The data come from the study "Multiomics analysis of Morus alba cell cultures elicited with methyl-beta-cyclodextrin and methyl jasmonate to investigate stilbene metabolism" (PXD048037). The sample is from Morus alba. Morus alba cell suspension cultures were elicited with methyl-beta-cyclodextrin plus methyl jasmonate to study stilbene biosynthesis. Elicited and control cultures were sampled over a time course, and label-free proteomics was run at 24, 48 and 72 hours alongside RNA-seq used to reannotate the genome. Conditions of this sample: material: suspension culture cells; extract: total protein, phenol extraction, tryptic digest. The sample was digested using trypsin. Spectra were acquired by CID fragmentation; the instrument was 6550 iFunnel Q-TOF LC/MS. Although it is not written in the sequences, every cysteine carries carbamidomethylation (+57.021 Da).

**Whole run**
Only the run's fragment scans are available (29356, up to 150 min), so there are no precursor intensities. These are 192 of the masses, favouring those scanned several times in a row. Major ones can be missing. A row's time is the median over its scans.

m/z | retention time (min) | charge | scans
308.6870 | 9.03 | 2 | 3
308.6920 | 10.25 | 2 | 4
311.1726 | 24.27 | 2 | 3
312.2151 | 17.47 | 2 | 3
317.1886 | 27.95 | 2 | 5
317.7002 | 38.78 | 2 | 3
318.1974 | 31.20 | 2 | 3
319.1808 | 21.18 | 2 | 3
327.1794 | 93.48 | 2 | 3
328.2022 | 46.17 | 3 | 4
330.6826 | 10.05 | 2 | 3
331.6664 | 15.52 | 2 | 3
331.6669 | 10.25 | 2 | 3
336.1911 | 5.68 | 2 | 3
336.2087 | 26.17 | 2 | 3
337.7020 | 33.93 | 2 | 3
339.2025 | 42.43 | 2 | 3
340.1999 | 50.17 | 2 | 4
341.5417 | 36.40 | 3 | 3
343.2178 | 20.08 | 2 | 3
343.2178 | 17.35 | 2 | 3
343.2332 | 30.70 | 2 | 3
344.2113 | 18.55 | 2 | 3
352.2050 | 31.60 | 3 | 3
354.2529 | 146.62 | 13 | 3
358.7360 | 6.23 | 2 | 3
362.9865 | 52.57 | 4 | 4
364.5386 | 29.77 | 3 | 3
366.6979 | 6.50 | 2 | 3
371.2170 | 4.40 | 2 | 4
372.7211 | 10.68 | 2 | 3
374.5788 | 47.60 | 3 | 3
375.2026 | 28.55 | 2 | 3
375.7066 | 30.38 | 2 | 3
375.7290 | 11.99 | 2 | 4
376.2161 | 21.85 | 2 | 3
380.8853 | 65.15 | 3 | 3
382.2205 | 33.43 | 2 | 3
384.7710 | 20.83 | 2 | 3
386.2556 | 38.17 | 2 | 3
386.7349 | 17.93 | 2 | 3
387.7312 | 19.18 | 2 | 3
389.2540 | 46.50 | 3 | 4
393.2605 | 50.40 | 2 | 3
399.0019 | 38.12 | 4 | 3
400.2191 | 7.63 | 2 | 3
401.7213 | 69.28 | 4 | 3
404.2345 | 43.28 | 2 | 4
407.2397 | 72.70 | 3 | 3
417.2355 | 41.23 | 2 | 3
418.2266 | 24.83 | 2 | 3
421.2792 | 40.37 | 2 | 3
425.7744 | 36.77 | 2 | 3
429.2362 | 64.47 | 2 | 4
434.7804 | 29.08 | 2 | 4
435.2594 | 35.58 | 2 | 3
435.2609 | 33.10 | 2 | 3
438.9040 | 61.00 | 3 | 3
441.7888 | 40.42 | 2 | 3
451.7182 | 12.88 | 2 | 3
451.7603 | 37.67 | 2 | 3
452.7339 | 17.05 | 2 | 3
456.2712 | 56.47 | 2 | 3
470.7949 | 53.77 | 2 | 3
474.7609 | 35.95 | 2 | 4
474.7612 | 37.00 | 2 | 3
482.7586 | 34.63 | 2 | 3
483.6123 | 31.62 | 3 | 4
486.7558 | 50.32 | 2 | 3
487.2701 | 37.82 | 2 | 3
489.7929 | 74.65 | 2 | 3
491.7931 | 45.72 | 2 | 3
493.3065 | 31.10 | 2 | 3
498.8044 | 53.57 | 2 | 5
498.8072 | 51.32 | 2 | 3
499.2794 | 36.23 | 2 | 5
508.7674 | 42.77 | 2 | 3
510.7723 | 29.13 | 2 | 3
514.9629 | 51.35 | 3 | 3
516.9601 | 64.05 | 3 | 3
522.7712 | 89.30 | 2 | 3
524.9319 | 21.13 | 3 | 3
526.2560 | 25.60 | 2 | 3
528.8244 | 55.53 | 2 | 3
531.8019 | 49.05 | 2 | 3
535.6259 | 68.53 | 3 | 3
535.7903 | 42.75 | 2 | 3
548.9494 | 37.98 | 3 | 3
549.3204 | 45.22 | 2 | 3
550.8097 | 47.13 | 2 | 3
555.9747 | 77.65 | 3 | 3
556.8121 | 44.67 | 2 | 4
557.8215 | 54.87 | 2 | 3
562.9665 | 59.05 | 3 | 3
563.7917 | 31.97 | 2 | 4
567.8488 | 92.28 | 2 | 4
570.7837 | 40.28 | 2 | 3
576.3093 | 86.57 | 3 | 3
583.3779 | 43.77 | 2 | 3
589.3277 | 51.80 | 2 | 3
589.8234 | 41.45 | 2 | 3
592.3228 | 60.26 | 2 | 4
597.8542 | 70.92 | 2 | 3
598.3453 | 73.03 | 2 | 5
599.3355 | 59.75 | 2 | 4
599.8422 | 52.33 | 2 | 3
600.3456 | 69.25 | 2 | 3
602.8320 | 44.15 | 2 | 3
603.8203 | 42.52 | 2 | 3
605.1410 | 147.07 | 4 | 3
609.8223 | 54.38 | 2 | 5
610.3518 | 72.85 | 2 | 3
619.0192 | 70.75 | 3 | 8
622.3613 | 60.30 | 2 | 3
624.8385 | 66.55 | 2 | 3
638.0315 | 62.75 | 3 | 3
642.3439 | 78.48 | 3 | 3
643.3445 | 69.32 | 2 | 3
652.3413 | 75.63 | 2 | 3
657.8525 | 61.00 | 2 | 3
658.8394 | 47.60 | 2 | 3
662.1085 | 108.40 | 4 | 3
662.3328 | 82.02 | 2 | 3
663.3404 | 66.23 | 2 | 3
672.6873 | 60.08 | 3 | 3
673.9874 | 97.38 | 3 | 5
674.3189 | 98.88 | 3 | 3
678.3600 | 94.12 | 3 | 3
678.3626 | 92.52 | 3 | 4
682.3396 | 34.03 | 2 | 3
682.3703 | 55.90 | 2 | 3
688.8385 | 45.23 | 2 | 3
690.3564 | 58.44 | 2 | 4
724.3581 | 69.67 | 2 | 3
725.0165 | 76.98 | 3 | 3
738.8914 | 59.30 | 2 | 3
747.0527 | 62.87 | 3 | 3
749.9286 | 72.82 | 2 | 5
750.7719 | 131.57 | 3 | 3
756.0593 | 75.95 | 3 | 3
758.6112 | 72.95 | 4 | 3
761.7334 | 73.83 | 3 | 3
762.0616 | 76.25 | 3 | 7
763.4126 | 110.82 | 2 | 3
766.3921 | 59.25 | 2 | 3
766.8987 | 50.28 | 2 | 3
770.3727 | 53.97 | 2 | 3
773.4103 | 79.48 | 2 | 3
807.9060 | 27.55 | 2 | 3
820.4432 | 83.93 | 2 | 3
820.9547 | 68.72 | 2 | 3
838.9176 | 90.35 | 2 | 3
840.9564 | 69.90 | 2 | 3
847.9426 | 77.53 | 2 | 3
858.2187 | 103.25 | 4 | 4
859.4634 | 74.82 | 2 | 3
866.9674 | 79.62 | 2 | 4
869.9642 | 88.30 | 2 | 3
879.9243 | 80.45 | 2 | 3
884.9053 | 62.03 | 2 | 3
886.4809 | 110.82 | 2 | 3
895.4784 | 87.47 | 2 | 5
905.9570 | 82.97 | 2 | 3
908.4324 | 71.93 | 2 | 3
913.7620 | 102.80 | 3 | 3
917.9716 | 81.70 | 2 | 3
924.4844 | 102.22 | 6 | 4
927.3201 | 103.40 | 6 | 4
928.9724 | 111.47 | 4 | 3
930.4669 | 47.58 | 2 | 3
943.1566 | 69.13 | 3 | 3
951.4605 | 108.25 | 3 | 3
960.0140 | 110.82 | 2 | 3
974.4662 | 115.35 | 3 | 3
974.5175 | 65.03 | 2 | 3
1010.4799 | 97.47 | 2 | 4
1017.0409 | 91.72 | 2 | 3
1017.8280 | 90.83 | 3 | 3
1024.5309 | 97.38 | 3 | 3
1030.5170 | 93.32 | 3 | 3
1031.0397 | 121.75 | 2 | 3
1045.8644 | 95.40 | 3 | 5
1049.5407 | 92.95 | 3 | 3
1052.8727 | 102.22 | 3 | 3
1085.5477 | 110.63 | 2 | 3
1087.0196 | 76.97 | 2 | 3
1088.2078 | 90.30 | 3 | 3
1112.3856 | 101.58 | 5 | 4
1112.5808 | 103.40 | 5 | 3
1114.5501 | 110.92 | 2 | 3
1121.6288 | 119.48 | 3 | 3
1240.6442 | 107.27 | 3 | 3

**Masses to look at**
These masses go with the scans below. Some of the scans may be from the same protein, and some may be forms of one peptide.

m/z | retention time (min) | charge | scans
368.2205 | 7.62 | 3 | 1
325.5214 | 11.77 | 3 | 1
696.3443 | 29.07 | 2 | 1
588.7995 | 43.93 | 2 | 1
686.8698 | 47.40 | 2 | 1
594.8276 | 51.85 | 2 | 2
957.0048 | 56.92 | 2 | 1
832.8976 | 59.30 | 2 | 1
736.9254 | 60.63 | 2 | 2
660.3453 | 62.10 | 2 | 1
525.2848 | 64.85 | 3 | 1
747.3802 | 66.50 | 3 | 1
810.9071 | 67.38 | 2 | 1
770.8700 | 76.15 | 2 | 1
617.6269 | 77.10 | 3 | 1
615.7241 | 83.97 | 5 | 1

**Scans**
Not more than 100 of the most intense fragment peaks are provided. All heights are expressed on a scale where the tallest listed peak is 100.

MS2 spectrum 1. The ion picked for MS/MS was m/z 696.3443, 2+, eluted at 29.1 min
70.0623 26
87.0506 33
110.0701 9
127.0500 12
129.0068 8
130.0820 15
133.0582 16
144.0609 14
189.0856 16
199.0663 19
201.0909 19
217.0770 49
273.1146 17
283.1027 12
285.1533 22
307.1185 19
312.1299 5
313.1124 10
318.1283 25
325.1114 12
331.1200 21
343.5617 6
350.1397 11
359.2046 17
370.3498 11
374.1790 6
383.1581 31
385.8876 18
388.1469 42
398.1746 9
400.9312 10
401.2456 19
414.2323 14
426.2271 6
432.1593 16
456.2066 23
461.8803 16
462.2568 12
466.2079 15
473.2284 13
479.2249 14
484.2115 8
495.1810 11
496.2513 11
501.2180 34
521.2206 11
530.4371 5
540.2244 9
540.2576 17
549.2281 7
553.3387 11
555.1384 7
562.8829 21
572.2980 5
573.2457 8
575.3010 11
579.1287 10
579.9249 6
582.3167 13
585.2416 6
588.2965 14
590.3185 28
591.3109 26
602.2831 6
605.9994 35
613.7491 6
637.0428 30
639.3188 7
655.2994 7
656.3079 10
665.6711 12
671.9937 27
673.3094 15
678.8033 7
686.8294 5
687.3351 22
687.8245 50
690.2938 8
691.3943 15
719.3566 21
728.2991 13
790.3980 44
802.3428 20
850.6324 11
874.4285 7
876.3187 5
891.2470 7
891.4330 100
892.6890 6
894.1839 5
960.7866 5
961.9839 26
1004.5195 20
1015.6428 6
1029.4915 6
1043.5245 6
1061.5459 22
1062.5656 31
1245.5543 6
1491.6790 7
Fragment ions: 590.3185: y5, 719.3566: y6 +E, 790.3980: y7 +A, 891.4330: y8 +T, 1004.5195: y9 +L, 1061.5459: y10 +G, 588.2965: y11++ +N, 331.1200: b3 +DTN, 388.1469: b4 +G, 602.2831: b6 +LT, 673.3094: b7 +A, 802.3428: b8 +E, 1245.5543: b12, 572.2980: y5-H2O, 874.4285: y8-NH3, 1043.5245: y10-H2O, 313.1124: b3-H2O, 484.2115: b5-NH3, 585.2416: b6-NH3, 655.2994: b7-H2O, 189.0856: a2, 687.3351: p-H2O++, 687.8245: p-NH3++, 285.1533: internal NGL
Interpretation: DTNGLTAENSELK - 0.90

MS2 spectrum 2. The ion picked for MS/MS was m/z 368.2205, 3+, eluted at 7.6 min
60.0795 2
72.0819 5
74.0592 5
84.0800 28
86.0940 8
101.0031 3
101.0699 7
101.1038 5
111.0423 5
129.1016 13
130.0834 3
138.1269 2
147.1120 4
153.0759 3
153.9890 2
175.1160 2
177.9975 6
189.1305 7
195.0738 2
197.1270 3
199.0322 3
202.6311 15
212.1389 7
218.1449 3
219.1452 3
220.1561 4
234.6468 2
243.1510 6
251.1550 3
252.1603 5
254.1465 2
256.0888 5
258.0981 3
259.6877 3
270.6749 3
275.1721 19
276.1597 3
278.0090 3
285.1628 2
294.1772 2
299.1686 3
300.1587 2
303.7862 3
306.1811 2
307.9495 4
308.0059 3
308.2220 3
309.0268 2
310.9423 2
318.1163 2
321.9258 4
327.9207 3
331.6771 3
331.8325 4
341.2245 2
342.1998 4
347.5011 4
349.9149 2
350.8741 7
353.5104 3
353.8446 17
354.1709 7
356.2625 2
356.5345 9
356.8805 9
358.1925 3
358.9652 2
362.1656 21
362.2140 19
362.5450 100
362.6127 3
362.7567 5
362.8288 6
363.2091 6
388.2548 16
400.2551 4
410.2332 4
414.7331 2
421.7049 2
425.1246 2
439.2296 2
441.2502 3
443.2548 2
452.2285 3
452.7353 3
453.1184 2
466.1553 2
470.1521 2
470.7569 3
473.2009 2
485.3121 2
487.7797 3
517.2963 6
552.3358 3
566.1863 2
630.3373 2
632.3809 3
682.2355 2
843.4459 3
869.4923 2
Fragment ions: 147.1120: y1 +K, 74.0592: y1++, 275.1721: y3 +GA, 388.2548: y4 +L, 517.2963: y5 +E, 487.7797: y9++, 129.1016: b2++ +KK, 356.2625: b3 +V, 485.3121: b4 +E, 443.2548: b8++, 414.7331: y8-H2O++, 234.6468: b4-NH3++, 285.1628: b5-NH3++, 362.2140: p-H2O+++, 362.5450: p-NH3+++, 72.0819: imm. V, 84.0800: imm. K-NH3, 86.0940: imm. L/I
Interpretation: KKVETELGAK - 0.99

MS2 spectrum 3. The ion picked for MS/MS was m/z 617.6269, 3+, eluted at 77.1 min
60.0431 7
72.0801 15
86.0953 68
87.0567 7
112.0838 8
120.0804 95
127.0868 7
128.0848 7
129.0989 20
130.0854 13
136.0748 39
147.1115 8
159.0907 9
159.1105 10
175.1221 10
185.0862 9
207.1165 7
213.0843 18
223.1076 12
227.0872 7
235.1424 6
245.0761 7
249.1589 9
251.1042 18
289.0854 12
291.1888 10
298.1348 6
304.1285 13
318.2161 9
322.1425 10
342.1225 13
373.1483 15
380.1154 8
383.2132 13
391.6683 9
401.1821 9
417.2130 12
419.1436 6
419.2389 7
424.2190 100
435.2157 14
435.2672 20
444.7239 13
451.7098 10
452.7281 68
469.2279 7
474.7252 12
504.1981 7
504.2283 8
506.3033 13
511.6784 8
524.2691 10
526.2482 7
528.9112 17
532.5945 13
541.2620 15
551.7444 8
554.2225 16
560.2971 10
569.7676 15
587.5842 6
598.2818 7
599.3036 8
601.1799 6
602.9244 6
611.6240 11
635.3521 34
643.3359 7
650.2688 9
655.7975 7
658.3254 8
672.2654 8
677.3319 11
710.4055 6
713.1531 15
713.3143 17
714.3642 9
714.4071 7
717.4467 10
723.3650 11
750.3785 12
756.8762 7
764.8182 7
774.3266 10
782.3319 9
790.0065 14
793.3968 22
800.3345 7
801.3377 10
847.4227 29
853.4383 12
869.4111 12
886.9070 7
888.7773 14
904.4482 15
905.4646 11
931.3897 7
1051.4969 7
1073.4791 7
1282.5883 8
Fragment ions: 175.1221: y1 +R, 435.2672: y3 +FL, 506.3033: y4 +A, 635.3521: y5 +E, 750.3785: y6 +D, 847.4227: y7 +P, 424.2190: y7++, 904.4482: y8 +G, 452.7281: y8++, 251.1042: b2 +YS, 322.1425: b3 +A, 598.2818: b5 +YL, 713.3143: b6 +D, 800.3345: b7 +S, 304.1285: b3-H2O, 782.3319: b7-H2O, 223.1076: a2, 611.6240: p-H2O+++, 213.0843: internal PD, 245.0761: internal DE, 60.0431: imm. S, 86.0953: imm. L/I, 120.0804: imm. F, 136.0748: imm. Y
Interpretation: YSAYLDSFGPDEAFLR - 0.99

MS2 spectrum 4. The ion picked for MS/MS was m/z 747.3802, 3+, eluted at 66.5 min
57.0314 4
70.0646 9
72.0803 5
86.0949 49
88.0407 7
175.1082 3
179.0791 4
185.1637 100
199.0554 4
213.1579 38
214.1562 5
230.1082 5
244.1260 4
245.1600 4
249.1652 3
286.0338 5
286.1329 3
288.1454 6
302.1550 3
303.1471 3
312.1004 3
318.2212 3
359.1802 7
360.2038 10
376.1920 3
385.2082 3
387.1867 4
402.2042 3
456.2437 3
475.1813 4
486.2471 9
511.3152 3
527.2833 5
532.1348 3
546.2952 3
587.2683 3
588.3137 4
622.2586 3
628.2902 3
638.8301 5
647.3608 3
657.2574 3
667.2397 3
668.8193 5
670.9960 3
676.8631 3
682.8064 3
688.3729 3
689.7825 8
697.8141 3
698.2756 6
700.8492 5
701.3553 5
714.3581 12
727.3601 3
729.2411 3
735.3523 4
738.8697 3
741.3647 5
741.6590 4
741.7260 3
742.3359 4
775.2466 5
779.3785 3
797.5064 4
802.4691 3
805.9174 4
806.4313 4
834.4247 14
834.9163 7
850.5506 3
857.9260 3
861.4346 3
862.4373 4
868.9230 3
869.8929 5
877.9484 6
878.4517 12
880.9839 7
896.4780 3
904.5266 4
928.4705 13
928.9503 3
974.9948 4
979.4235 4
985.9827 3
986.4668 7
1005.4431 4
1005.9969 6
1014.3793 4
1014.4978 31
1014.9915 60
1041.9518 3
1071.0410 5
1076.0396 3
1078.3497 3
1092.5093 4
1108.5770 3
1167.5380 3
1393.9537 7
Fragment ions: 360.2038: y3 +NAR, 588.3137: y5 +LD, 861.4346: y8 +SSV, 700.8492: y13++, 805.9174: y15++ +PI, 834.4247: y16++ +G, 877.9484: y17++ +S, 928.4705: y18++ +T, 985.9827: y19++ +D, 1014.4978: y20++ +G, 1071.0410: y21++ +I, 714.3581: y21+++, 213.1579: b2 +VI, 385.2082: b4 +GD, 486.2471: b5 +T, 727.3601: b8 +SGP, 1005.9969: y20-NH3++, 185.1637: a2, 741.3647: p-H2O+++, 302.1550: internal IMG, 387.1867: internal IGDT, 70.0646: imm. P, 72.0803: imm. V, 86.0949: imm. L/I, 701.3553: y13++ isotope, 878.4517: y17++ isotope, 1014.9915: y20++ isotope
Interpretation: VIGDTSGPIMGTHLSSVLDNAR - 0.99

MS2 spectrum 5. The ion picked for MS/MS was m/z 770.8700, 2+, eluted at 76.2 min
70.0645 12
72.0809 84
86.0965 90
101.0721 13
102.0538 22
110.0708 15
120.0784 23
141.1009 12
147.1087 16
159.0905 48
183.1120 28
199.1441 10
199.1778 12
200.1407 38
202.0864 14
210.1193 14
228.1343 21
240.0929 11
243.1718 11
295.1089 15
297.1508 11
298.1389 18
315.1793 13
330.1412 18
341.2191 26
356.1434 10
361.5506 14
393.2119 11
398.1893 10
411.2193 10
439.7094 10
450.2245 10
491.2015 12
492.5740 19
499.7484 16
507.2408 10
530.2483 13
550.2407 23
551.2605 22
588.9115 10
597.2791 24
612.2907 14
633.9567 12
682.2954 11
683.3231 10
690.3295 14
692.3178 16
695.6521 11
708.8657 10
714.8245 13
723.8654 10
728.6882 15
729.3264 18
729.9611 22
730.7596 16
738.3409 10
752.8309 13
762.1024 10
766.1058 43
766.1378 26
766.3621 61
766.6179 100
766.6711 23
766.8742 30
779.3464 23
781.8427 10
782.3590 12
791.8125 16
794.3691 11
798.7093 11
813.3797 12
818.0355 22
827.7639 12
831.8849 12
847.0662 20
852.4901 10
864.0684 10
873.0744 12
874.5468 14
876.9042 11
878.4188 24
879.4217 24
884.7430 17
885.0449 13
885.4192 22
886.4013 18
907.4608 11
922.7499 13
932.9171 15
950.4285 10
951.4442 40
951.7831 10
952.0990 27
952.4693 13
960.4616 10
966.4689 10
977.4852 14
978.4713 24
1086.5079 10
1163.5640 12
Fragment ions: none
Interpretation: no confident match

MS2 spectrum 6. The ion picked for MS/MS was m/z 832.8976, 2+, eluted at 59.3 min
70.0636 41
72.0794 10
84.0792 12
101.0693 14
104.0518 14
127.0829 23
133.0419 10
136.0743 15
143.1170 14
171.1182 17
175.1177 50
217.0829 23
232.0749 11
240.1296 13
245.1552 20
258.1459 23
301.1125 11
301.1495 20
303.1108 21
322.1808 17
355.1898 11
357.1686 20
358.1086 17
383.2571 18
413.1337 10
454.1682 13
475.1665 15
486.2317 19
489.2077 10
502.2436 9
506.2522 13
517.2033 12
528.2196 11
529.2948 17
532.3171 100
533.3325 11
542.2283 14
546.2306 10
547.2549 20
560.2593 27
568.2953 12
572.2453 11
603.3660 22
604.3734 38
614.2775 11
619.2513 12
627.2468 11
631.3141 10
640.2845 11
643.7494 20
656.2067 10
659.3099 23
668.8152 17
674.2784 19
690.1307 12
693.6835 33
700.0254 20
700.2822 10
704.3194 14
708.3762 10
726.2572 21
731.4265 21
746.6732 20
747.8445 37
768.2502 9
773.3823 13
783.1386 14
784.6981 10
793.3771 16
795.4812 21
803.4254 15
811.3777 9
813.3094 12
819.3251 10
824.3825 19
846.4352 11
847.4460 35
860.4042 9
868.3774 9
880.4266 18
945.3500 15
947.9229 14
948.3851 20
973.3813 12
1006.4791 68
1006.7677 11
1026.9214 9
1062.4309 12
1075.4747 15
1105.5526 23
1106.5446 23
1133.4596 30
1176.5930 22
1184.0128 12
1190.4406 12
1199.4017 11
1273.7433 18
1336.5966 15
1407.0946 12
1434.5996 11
Fragment ions: 175.1177: y1 +R, 532.3171: y4 +PIF, 603.3660: y5 +A, 731.4265: y7 +GA, 846.4352: y8 +D, 1006.4791: y9 +C, 1105.5526: y10 +V, 1176.5930: y11 +A, 1336.5966: y12 +C, 668.8152: y12++, 704.3194: y13++ +A, 747.8445: y14++ +S, 258.1459: b3 +GIS, 489.2077: b5 +AC, 560.2593: b6 +A, 659.3099: b7 +V, 1062.4309: b11, 1133.4596: b12 +A, 240.1296: b3-H2O, 973.3813: b10-H2O, 143.1170: a2, 824.3825: p-NH3++, 303.1108: internal ACA, 70.0636: imm. P, 72.0794: imm. V, 133.0419: imm. C(cam)
Interpretation: GISACAVCDGAAPIFR - 0.99

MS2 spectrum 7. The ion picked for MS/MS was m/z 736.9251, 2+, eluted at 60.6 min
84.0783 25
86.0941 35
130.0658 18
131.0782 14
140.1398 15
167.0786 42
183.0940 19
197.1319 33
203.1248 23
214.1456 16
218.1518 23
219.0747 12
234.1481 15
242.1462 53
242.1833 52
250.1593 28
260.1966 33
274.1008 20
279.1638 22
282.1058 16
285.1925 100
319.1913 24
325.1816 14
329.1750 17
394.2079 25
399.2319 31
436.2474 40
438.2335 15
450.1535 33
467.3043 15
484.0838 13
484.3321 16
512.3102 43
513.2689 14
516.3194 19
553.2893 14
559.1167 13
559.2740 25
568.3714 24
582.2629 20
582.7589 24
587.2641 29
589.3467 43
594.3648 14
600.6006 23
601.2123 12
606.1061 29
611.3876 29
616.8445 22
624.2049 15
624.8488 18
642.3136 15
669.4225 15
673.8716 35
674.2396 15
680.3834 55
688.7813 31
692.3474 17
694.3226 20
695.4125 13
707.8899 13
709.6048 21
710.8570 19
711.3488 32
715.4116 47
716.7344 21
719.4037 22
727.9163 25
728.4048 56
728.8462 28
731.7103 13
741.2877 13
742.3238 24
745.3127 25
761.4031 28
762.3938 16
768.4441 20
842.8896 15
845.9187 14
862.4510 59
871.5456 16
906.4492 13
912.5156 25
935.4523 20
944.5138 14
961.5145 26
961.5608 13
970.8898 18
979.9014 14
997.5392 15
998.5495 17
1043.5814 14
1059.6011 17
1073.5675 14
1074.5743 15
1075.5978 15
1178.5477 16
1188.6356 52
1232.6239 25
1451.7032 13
Fragment ions: 260.1966: y2 +LK, 589.3467: y5 +ISE, 761.4031: y7 +GD, 862.4510: y8 +T, 961.5145: y9 +V, 1188.6356: y11 +NL, 680.3834: y12++ +K[Carbamyl], 285.1925: b2 +IK[Carbamyl], 399.2319: b3 +N, 512.3102: b4 +L, 611.3876: b5 +V, 594.3648: b5-NH3, 695.4125: b6-NH3, 727.9163: p-H2O++, 728.4048: p-NH3++, 274.1008: internal TGD, 86.0941: imm. L/I
Interpretation: IK[Carbamyl]NLVTGDISELK - 0.90

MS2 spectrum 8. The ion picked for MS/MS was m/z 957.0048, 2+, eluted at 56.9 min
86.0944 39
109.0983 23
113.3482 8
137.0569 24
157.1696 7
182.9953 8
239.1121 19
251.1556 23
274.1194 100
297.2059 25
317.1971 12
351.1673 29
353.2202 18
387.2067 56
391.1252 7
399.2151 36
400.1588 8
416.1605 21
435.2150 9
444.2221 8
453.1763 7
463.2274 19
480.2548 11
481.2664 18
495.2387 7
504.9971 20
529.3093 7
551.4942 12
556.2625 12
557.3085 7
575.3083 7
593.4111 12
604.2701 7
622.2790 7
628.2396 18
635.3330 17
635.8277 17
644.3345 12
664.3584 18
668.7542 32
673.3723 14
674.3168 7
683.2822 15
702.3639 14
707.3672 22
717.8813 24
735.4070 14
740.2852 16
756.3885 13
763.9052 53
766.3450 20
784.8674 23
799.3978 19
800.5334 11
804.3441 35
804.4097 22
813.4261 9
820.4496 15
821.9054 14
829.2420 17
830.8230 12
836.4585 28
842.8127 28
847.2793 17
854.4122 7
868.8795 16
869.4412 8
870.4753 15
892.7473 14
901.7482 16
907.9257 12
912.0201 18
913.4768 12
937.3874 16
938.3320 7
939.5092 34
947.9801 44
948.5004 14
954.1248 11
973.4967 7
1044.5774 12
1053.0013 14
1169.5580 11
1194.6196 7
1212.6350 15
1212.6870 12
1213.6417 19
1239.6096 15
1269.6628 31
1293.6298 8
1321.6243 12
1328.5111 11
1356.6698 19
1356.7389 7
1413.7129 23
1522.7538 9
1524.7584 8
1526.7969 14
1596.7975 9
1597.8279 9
Fragment ions: 317.1971: y3 +AAR, 480.2548: y4 +Y, 735.4070: y7 +AAI, 836.4585: y8 +T, 973.4967: y9 +H, 1044.5774: y10 +A, 1212.6350: y12 +PA, 1269.6628: y13 +G, 635.3330: y13++, 1356.6698: y14 +S, 1413.7129: y15 +G, 707.3672: y15++, 1526.7969: y16 +I, 763.9052: y16++, 820.4496: y17++ +I, 274.1194: b2 +LC, 387.2067: b3 +I, 557.3085: b5 +IG, 644.3345: b6 +S, 869.4412: b9 +GPA, 1596.7975: b16, 463.2274: y4-NH3, 1194.6196: y12-H2O, 947.9801: p-H2O++, 948.5004: p-NH3++, 444.2221: internal CIIG, 86.0944: imm. L/I, 1213.6417: y12 isotope
Interpretation: LCIIGSGPAAHTAAIYAAR - 0.99

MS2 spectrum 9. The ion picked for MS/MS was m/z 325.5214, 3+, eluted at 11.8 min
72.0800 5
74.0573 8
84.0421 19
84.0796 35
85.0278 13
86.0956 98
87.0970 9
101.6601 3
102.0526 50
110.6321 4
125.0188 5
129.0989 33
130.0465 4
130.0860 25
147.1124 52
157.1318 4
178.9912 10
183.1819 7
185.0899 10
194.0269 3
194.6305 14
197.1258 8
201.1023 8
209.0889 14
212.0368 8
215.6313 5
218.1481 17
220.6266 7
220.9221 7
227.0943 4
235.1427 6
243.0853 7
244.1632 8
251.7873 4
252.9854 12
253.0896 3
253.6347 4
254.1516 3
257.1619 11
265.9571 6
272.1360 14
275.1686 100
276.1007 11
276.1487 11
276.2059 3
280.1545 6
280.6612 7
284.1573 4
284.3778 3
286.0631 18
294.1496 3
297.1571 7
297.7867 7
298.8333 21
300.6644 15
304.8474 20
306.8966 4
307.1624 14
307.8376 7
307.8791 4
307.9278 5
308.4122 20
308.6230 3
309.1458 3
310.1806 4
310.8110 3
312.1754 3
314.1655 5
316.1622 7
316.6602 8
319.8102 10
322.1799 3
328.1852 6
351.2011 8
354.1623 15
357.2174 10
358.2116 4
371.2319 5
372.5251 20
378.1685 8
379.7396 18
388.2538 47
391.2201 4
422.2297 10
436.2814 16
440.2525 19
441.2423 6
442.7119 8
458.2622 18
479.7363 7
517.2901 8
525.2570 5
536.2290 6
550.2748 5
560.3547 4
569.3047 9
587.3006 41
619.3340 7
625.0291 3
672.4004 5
Compared with scan 2, the neutral mass is about 128.10 Da lighter. Shared peaks include that scan's y1, y3, y4 and y5. Shifted by that mass: scan 2's b4 to 357.2174 (b3 here).
Fragment ions: 147.1124: y1 +K, 218.1481: y2 +A, 275.1686: y3 +G, 388.2538: y4 +L, 194.6305: y4++, 517.2901: y5 +E, 357.2174: b3 +KVE, 458.2622: b4 +T, 587.3006: b5 +E, 294.1496: b5++, 130.0860: y1-NH3, 257.1619: y3-H2O, 371.2319: y4-NH3, 440.2525: b4-H2O, 441.2423: b4-NH3, 220.6266: b4-H2O++, 72.0800: imm. V, 84.0796: imm. K-NH3, 86.0956: imm. L/I
Interpretation: KVETELGAK - 0.99

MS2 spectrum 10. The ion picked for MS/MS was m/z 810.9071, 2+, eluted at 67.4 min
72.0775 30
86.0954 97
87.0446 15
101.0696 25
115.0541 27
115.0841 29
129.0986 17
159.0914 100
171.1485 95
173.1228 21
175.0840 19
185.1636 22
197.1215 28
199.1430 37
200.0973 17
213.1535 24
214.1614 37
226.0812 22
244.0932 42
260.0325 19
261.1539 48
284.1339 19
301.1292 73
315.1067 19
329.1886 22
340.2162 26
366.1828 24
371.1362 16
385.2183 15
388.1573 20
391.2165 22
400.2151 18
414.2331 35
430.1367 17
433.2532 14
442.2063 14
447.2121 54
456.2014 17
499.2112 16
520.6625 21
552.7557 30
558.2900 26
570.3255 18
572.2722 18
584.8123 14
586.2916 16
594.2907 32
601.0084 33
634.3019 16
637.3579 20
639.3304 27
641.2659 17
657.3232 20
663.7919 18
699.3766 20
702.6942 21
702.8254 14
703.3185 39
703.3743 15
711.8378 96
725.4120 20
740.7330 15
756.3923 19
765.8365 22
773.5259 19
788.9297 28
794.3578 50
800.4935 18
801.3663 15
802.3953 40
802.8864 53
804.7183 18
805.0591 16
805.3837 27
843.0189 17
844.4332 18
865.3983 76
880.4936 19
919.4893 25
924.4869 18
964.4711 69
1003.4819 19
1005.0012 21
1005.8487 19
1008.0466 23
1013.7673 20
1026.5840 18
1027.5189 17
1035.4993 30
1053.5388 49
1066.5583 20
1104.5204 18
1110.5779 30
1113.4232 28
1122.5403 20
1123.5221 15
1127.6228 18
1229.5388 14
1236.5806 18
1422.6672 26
Fragment ions: 261.1539: y3 +GGK, 447.2121: y5 +GE, 594.2907: y6 +F, 794.3578: y8 +EA, 865.3983: y9 +A, 964.4711: y10 +V, 1035.4993: y11 +A, 1122.5403: y12 +S, 1236.5806: y13 +N, 1422.6672: y14 +W, 711.8378: y14++, 199.1430: b2 +VV, 385.2183: b3 +W, 586.2916: b5 +NS, 657.3232: b6 +A, 756.3923: b7 +V, 1027.5189: b10 +AEA, 1104.5204: y12-H2O, 552.7557: y12-H2O++, 702.8254: y14-H2O++, 703.3185: y14-NH3++, 639.3304: b6-H2O, 171.1485: a2, 802.3953: p-NH3++, 226.0812: internal GEG-H2O, 244.0932: internal GEG, 388.1573: internal WNS, 72.0775: imm. V, 159.0914: imm. W
Interpretation: VVWNSAVAEAFGEGGK - 0.99

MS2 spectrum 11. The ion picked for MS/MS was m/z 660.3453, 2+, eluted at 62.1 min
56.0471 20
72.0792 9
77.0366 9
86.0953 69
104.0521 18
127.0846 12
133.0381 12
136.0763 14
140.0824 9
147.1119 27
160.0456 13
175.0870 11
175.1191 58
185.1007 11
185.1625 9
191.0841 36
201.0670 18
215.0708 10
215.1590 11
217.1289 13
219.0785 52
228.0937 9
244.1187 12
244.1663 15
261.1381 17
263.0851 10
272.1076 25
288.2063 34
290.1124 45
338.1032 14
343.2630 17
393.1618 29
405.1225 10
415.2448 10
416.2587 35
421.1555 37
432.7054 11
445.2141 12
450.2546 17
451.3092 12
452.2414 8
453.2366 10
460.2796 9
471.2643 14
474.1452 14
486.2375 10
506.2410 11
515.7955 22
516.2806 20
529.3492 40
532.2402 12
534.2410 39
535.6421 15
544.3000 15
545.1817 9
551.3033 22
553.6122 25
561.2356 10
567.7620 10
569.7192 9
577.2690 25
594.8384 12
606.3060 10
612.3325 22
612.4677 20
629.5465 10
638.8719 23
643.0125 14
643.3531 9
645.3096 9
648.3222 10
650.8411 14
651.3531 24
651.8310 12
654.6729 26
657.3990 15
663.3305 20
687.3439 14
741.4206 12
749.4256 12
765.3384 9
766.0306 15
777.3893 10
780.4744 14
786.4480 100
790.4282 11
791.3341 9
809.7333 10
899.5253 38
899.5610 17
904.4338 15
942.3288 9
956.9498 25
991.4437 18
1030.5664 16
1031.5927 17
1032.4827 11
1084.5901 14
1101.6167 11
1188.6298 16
Fragment ions: 175.1191: y1 +R, 288.2063: y2 +I, 416.2587: y3 +Q, 529.3492: y4 +L, 657.3990: y5 +Q, 786.4480: y6 +E, 899.5253: y7 +I, 1030.5664: y8 +M, 515.7955: y8++, 1101.6167: y9 +A, 551.3033: y9++, 1188.6298: y10 +S, 219.0785: b2 +MS, 290.1124: b3 +A, 421.1555: b4 +M, 534.2410: b5 +I, 791.3341: b7 +EQ, 904.4338: b8 +L, 1032.4827: b9 +Q, 1084.5901: y9-NH3, 201.0670: b2-H2O, 272.1076: b3-H2O, 191.0841: a2, 393.1618: a4, 506.2410: a5, 651.8310: p-NH3++, 86.0953: imm. L/I, 104.0521: imm. M
Interpretation: MSAMIEQLQIR - 0.99

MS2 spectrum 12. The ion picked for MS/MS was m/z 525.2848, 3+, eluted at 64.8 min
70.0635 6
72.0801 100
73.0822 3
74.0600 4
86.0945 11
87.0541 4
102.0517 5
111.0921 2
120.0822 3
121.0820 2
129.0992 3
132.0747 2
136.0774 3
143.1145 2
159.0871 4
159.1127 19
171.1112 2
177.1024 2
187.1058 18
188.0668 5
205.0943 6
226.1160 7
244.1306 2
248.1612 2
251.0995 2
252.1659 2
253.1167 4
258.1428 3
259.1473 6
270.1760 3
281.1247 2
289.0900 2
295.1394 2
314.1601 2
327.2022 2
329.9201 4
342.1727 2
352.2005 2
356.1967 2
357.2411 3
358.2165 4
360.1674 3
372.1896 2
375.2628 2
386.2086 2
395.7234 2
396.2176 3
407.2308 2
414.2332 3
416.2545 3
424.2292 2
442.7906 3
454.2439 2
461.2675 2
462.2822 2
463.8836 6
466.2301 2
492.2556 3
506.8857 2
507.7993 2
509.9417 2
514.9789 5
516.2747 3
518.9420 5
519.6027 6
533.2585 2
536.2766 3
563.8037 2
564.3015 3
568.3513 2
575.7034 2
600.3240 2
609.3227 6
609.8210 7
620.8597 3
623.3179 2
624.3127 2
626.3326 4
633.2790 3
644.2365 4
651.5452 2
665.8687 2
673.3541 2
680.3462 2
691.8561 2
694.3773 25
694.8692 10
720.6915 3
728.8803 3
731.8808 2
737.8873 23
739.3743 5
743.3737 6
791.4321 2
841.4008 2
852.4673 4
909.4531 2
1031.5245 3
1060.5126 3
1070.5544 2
Fragment ions: 74.0600: y1++ +K, 248.1612: y2 +T, 416.2545: y4 +PA, 739.3743: y7 +GHE, 852.4673: y8 +I, 1070.5544: y10 +FA, 609.3227: y11++ +F, 665.8687: y12++ +L, 694.3773: y13++ +G, 737.8873: y14++ +S, 187.1058: b2 +VS, 244.1306: b3 +G, 600.3240: y11-H2O++, 728.8803: y14-H2O++, 226.1160: b3-H2O, 159.1127: a2, 519.6027: p-NH3+++, 70.0635: imm. P, 72.0801: imm. V, 86.0945: imm. L/I, 120.0822: imm. F, 73.0822: imm. V isotope, 609.8210: y11++ isotope
Interpretation: VSGLFFAIGHEPATK - 0.99

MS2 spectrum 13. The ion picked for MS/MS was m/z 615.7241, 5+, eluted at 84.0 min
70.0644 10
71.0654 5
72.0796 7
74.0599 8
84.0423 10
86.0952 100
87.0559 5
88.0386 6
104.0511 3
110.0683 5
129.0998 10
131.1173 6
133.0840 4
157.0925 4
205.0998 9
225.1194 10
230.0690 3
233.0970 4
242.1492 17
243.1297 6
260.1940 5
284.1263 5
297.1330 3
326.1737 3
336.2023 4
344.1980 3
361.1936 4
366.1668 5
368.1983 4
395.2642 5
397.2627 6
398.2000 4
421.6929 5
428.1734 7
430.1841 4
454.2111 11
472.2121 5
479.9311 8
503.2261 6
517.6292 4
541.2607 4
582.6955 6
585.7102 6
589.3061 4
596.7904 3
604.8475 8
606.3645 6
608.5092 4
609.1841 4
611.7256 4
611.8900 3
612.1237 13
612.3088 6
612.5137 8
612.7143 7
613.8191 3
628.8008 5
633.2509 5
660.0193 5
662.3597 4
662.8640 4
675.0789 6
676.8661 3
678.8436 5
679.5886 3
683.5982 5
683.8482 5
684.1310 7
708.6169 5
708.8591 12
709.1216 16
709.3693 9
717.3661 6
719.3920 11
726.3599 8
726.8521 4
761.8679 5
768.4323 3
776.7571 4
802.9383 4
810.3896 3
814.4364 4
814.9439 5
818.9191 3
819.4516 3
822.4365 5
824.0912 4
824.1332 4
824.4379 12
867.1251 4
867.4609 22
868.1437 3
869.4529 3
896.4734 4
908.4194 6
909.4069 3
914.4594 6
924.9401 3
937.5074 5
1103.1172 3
Fragment ions: 74.0599: y1++ +K, 260.1940: y2 +L, 397.2627: y3 +H, 896.4734: y7, 604.8475: y10++ +ALK, 662.3597: y11++ +D, 719.3920: y12++ +N, 479.9311: y12+++, 517.6292: y13+++ +L, 660.0193: y17+++, 824.0912: y21+++, 867.1251: y22+++ +E, 242.1492: b2 +LQ, 726.3599: b12++, 761.8679: b13++ +A, 802.9383: y14-NH3++, 225.1194: b2-NH3, 326.1737: b3-NH3, 611.7256: p-H2O^5, 72.0796: imm. V, 86.0952: imm. L/I, 87.0559: imm. N, 88.0386: imm. D, 104.0511: imm. M, 110.0683: imm. H, 662.8640: y11++ isotope, 867.4609: y22+++ isotope
Interpretation: LQTMEQQVHLQDALNDALKEEIQHLK with an M+2 precursor - 0.95

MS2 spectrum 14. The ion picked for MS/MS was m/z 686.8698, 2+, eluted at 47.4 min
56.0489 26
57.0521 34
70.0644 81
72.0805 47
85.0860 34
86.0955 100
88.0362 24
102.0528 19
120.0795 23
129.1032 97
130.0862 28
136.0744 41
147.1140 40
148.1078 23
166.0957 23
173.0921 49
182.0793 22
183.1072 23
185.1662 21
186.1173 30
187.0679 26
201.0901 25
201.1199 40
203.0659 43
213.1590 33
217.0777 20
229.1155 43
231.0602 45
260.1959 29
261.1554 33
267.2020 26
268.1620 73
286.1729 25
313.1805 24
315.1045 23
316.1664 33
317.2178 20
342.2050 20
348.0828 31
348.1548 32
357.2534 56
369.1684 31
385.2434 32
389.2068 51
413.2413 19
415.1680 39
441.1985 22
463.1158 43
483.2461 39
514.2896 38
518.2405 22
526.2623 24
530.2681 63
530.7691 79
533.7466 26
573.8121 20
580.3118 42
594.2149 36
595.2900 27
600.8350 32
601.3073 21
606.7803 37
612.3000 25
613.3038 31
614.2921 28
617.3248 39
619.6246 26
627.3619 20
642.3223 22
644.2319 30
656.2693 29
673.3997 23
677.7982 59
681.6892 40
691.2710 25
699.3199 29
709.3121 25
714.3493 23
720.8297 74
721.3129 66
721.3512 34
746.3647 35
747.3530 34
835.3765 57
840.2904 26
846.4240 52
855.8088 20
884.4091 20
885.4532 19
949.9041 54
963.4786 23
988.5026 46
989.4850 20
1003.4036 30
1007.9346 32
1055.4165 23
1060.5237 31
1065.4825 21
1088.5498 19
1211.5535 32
Fragment ions: 147.1140: y1 +K, 389.2068: y3 +NQ, 617.3248: y5 +EV, 746.3647: y6 +E, 988.5026: y8 +EL, 600.8350: y10++ +LV, 173.0921: b2 +AT, 286.1729: b3 +L, 385.2434: b4 +V, 514.2896: b5 +E, 627.3619: b6 +L, 885.4532: b8 +EE, 129.1032: y1-H2O, 130.0862: y1-NH3, 268.1620: b3-H2O, 72.0805: imm. V, 86.0955: imm. L/I
Interpretation: ATLVELEEVNQK - 0.99

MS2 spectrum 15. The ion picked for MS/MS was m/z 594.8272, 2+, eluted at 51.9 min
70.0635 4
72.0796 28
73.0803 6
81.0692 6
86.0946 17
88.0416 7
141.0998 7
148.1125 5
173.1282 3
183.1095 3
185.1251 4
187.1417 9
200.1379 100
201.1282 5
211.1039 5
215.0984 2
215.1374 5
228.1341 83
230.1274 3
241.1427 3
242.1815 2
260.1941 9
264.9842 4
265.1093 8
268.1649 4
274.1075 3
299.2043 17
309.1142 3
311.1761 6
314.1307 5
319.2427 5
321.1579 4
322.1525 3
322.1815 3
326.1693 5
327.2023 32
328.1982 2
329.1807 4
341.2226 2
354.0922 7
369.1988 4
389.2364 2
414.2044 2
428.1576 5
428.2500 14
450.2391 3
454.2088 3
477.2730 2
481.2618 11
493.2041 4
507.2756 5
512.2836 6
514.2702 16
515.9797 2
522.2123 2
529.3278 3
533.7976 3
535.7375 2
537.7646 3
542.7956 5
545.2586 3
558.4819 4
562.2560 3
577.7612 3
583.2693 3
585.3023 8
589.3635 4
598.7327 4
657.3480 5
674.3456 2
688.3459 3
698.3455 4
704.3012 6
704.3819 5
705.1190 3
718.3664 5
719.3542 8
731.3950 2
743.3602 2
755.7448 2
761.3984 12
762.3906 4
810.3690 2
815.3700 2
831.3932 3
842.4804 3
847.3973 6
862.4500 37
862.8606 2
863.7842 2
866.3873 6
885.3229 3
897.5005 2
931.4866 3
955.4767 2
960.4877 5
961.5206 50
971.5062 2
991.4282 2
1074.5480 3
Relative to scan 7, this peptide measures about 284.20 Da lighter. The peaks in common include scan 7's y2, y7, y8 and y9.
Fragment ions: 260.1941: y2 +LK, 389.2364: y3 +E, 704.3819: y6 +DIS, 761.3984: y7 +G, 862.4500: y8 +T, 961.5206: y9 +V, 481.2618: y9++, 228.1341: b2 +NL, 327.2023: b3 +V, 428.2500: b4 +T, 211.1039: b2-NH3, 583.2693: b6-NH3, 200.1379: a2, 299.2043: a3, 72.0796: imm. V, 86.0946: imm. L/I
Interpretation: NLVTGDISELK - 0.99

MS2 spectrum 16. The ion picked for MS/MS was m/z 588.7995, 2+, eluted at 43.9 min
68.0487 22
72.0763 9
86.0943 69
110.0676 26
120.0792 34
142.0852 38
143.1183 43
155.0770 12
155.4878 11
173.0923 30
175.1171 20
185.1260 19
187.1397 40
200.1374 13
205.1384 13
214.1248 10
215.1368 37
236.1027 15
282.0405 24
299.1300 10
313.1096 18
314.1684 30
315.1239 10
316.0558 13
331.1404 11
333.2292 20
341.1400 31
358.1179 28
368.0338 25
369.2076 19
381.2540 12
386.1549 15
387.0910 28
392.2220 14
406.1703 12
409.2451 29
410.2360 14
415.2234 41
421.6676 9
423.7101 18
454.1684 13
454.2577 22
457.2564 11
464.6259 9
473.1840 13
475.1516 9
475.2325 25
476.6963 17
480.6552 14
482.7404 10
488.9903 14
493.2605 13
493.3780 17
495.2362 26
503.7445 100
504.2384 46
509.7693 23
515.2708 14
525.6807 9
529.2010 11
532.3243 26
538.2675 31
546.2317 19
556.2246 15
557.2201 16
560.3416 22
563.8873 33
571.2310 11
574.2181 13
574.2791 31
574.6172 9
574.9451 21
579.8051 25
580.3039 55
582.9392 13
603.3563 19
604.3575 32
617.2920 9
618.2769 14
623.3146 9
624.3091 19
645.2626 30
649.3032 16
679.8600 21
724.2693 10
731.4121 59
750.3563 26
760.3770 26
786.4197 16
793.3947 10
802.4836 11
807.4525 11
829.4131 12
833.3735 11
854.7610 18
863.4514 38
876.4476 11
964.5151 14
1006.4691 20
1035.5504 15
Against scan 6, this peptide measures about 488.20 Da lighter. Recurring here: scan 6's y1, y4, y5, y7 and y9. Moved by the same mass, divided by the ion's charge: scan 6's b12 to 645.2626 (b7 here), y14++ to 503.7445 (y9++ here).
Fragment ions: 175.1171: y1 +R, 532.3243: y4 +PIF, 603.3563: y5 +A, 731.4121: y7 +GA, 1006.4691: y9 +CD, 503.7445: y9++, 331.1404: b3 +AVC, 574.2181: b6 +DGA, 645.2626: b7 +A, 829.4131: y8-NH3, 143.1183: a2, 546.2317: a6, 86.0943: imm. L/I, 120.0792: imm. F
Interpretation: AVCDGAAPIFR - 0.90

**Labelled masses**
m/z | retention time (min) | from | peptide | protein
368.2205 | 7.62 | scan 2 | KKVETELGAK | Succinate dehydrogenase subunit 5 (W9QQ76)
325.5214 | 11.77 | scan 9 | KVETELGAK | Succinate dehydrogenase subunit 5 (W9QQ76)
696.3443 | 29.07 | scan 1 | DTNGLTAENSELK | Putative transcription factor PosF21 (W9QIN9)
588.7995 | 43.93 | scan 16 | AVCDGAAPIFR | Thioredoxin reductase 2 (W9RKP0)
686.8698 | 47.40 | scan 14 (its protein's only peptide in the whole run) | ATLVELEEVNQK | Tubulin-specific chaperone A (W9R525) (rests on one peptide)
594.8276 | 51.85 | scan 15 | NLVTGDISELK | Thioredoxin reductase 2 (W9RKP0)
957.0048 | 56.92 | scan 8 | LCIIGSGPAAHTAAIYAAR | Thioredoxin reductase 2 (W9RKP0)
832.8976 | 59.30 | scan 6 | GISACAVCDGAAPIFR | Thioredoxin reductase 2 (W9RKP0)
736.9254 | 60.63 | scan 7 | IK[Carbamyl]NLVTGDISELK | Thioredoxin reductase 2 (W9RKP0)
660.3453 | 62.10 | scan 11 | MSAMIEQLQIR | Mitochondrial import inner membrane translocase subunit (W9S284)
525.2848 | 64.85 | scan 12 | VSGLFFAIGHEPATK | Thioredoxin reductase 2 (W9RKP0)
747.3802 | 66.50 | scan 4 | VIGDTSGPIMGTHLSSVLDNAR | Chaperone protein (W9QX74)
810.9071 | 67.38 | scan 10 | VVWNSAVAEAFGEGGK | Thioredoxin reductase 2 (W9RKP0)
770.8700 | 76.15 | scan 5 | unassigned | -
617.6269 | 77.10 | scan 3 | YSAYLDSFGPDEAFLR | Succinate dehydrogenase subunit 5 (W9QQ76)
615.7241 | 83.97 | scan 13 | LQTMEQQVHLQDALNDALKEEIQHLK with an M+2 precursor | Putative transcription factor PosF21 (W9QIN9)

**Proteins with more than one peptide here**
- Scans 1 and 13: 2 peptides of Putative transcription factor PosF21 (L484_016125, W9QIN9, Morus notabilis). These scans cover residues 280-292 and 295-320 of its 429 residues.
- Scans 2, 3 and 9: 3 peptides of Succinate dehydrogenase subunit 5 (L484_003374, W9QQ76, Morus notabilis). These scans cover residues 180-205 of its 240 residues.
- Scans 6, 7, 8, 10, 12, 15 and 16: 7 peptides of Thioredoxin reductase 2 (L484_007054, W9RKP0, Morus notabilis). These scans cover residues 58-76, 192-207, 251-266 and 274-301 of its 372 residues.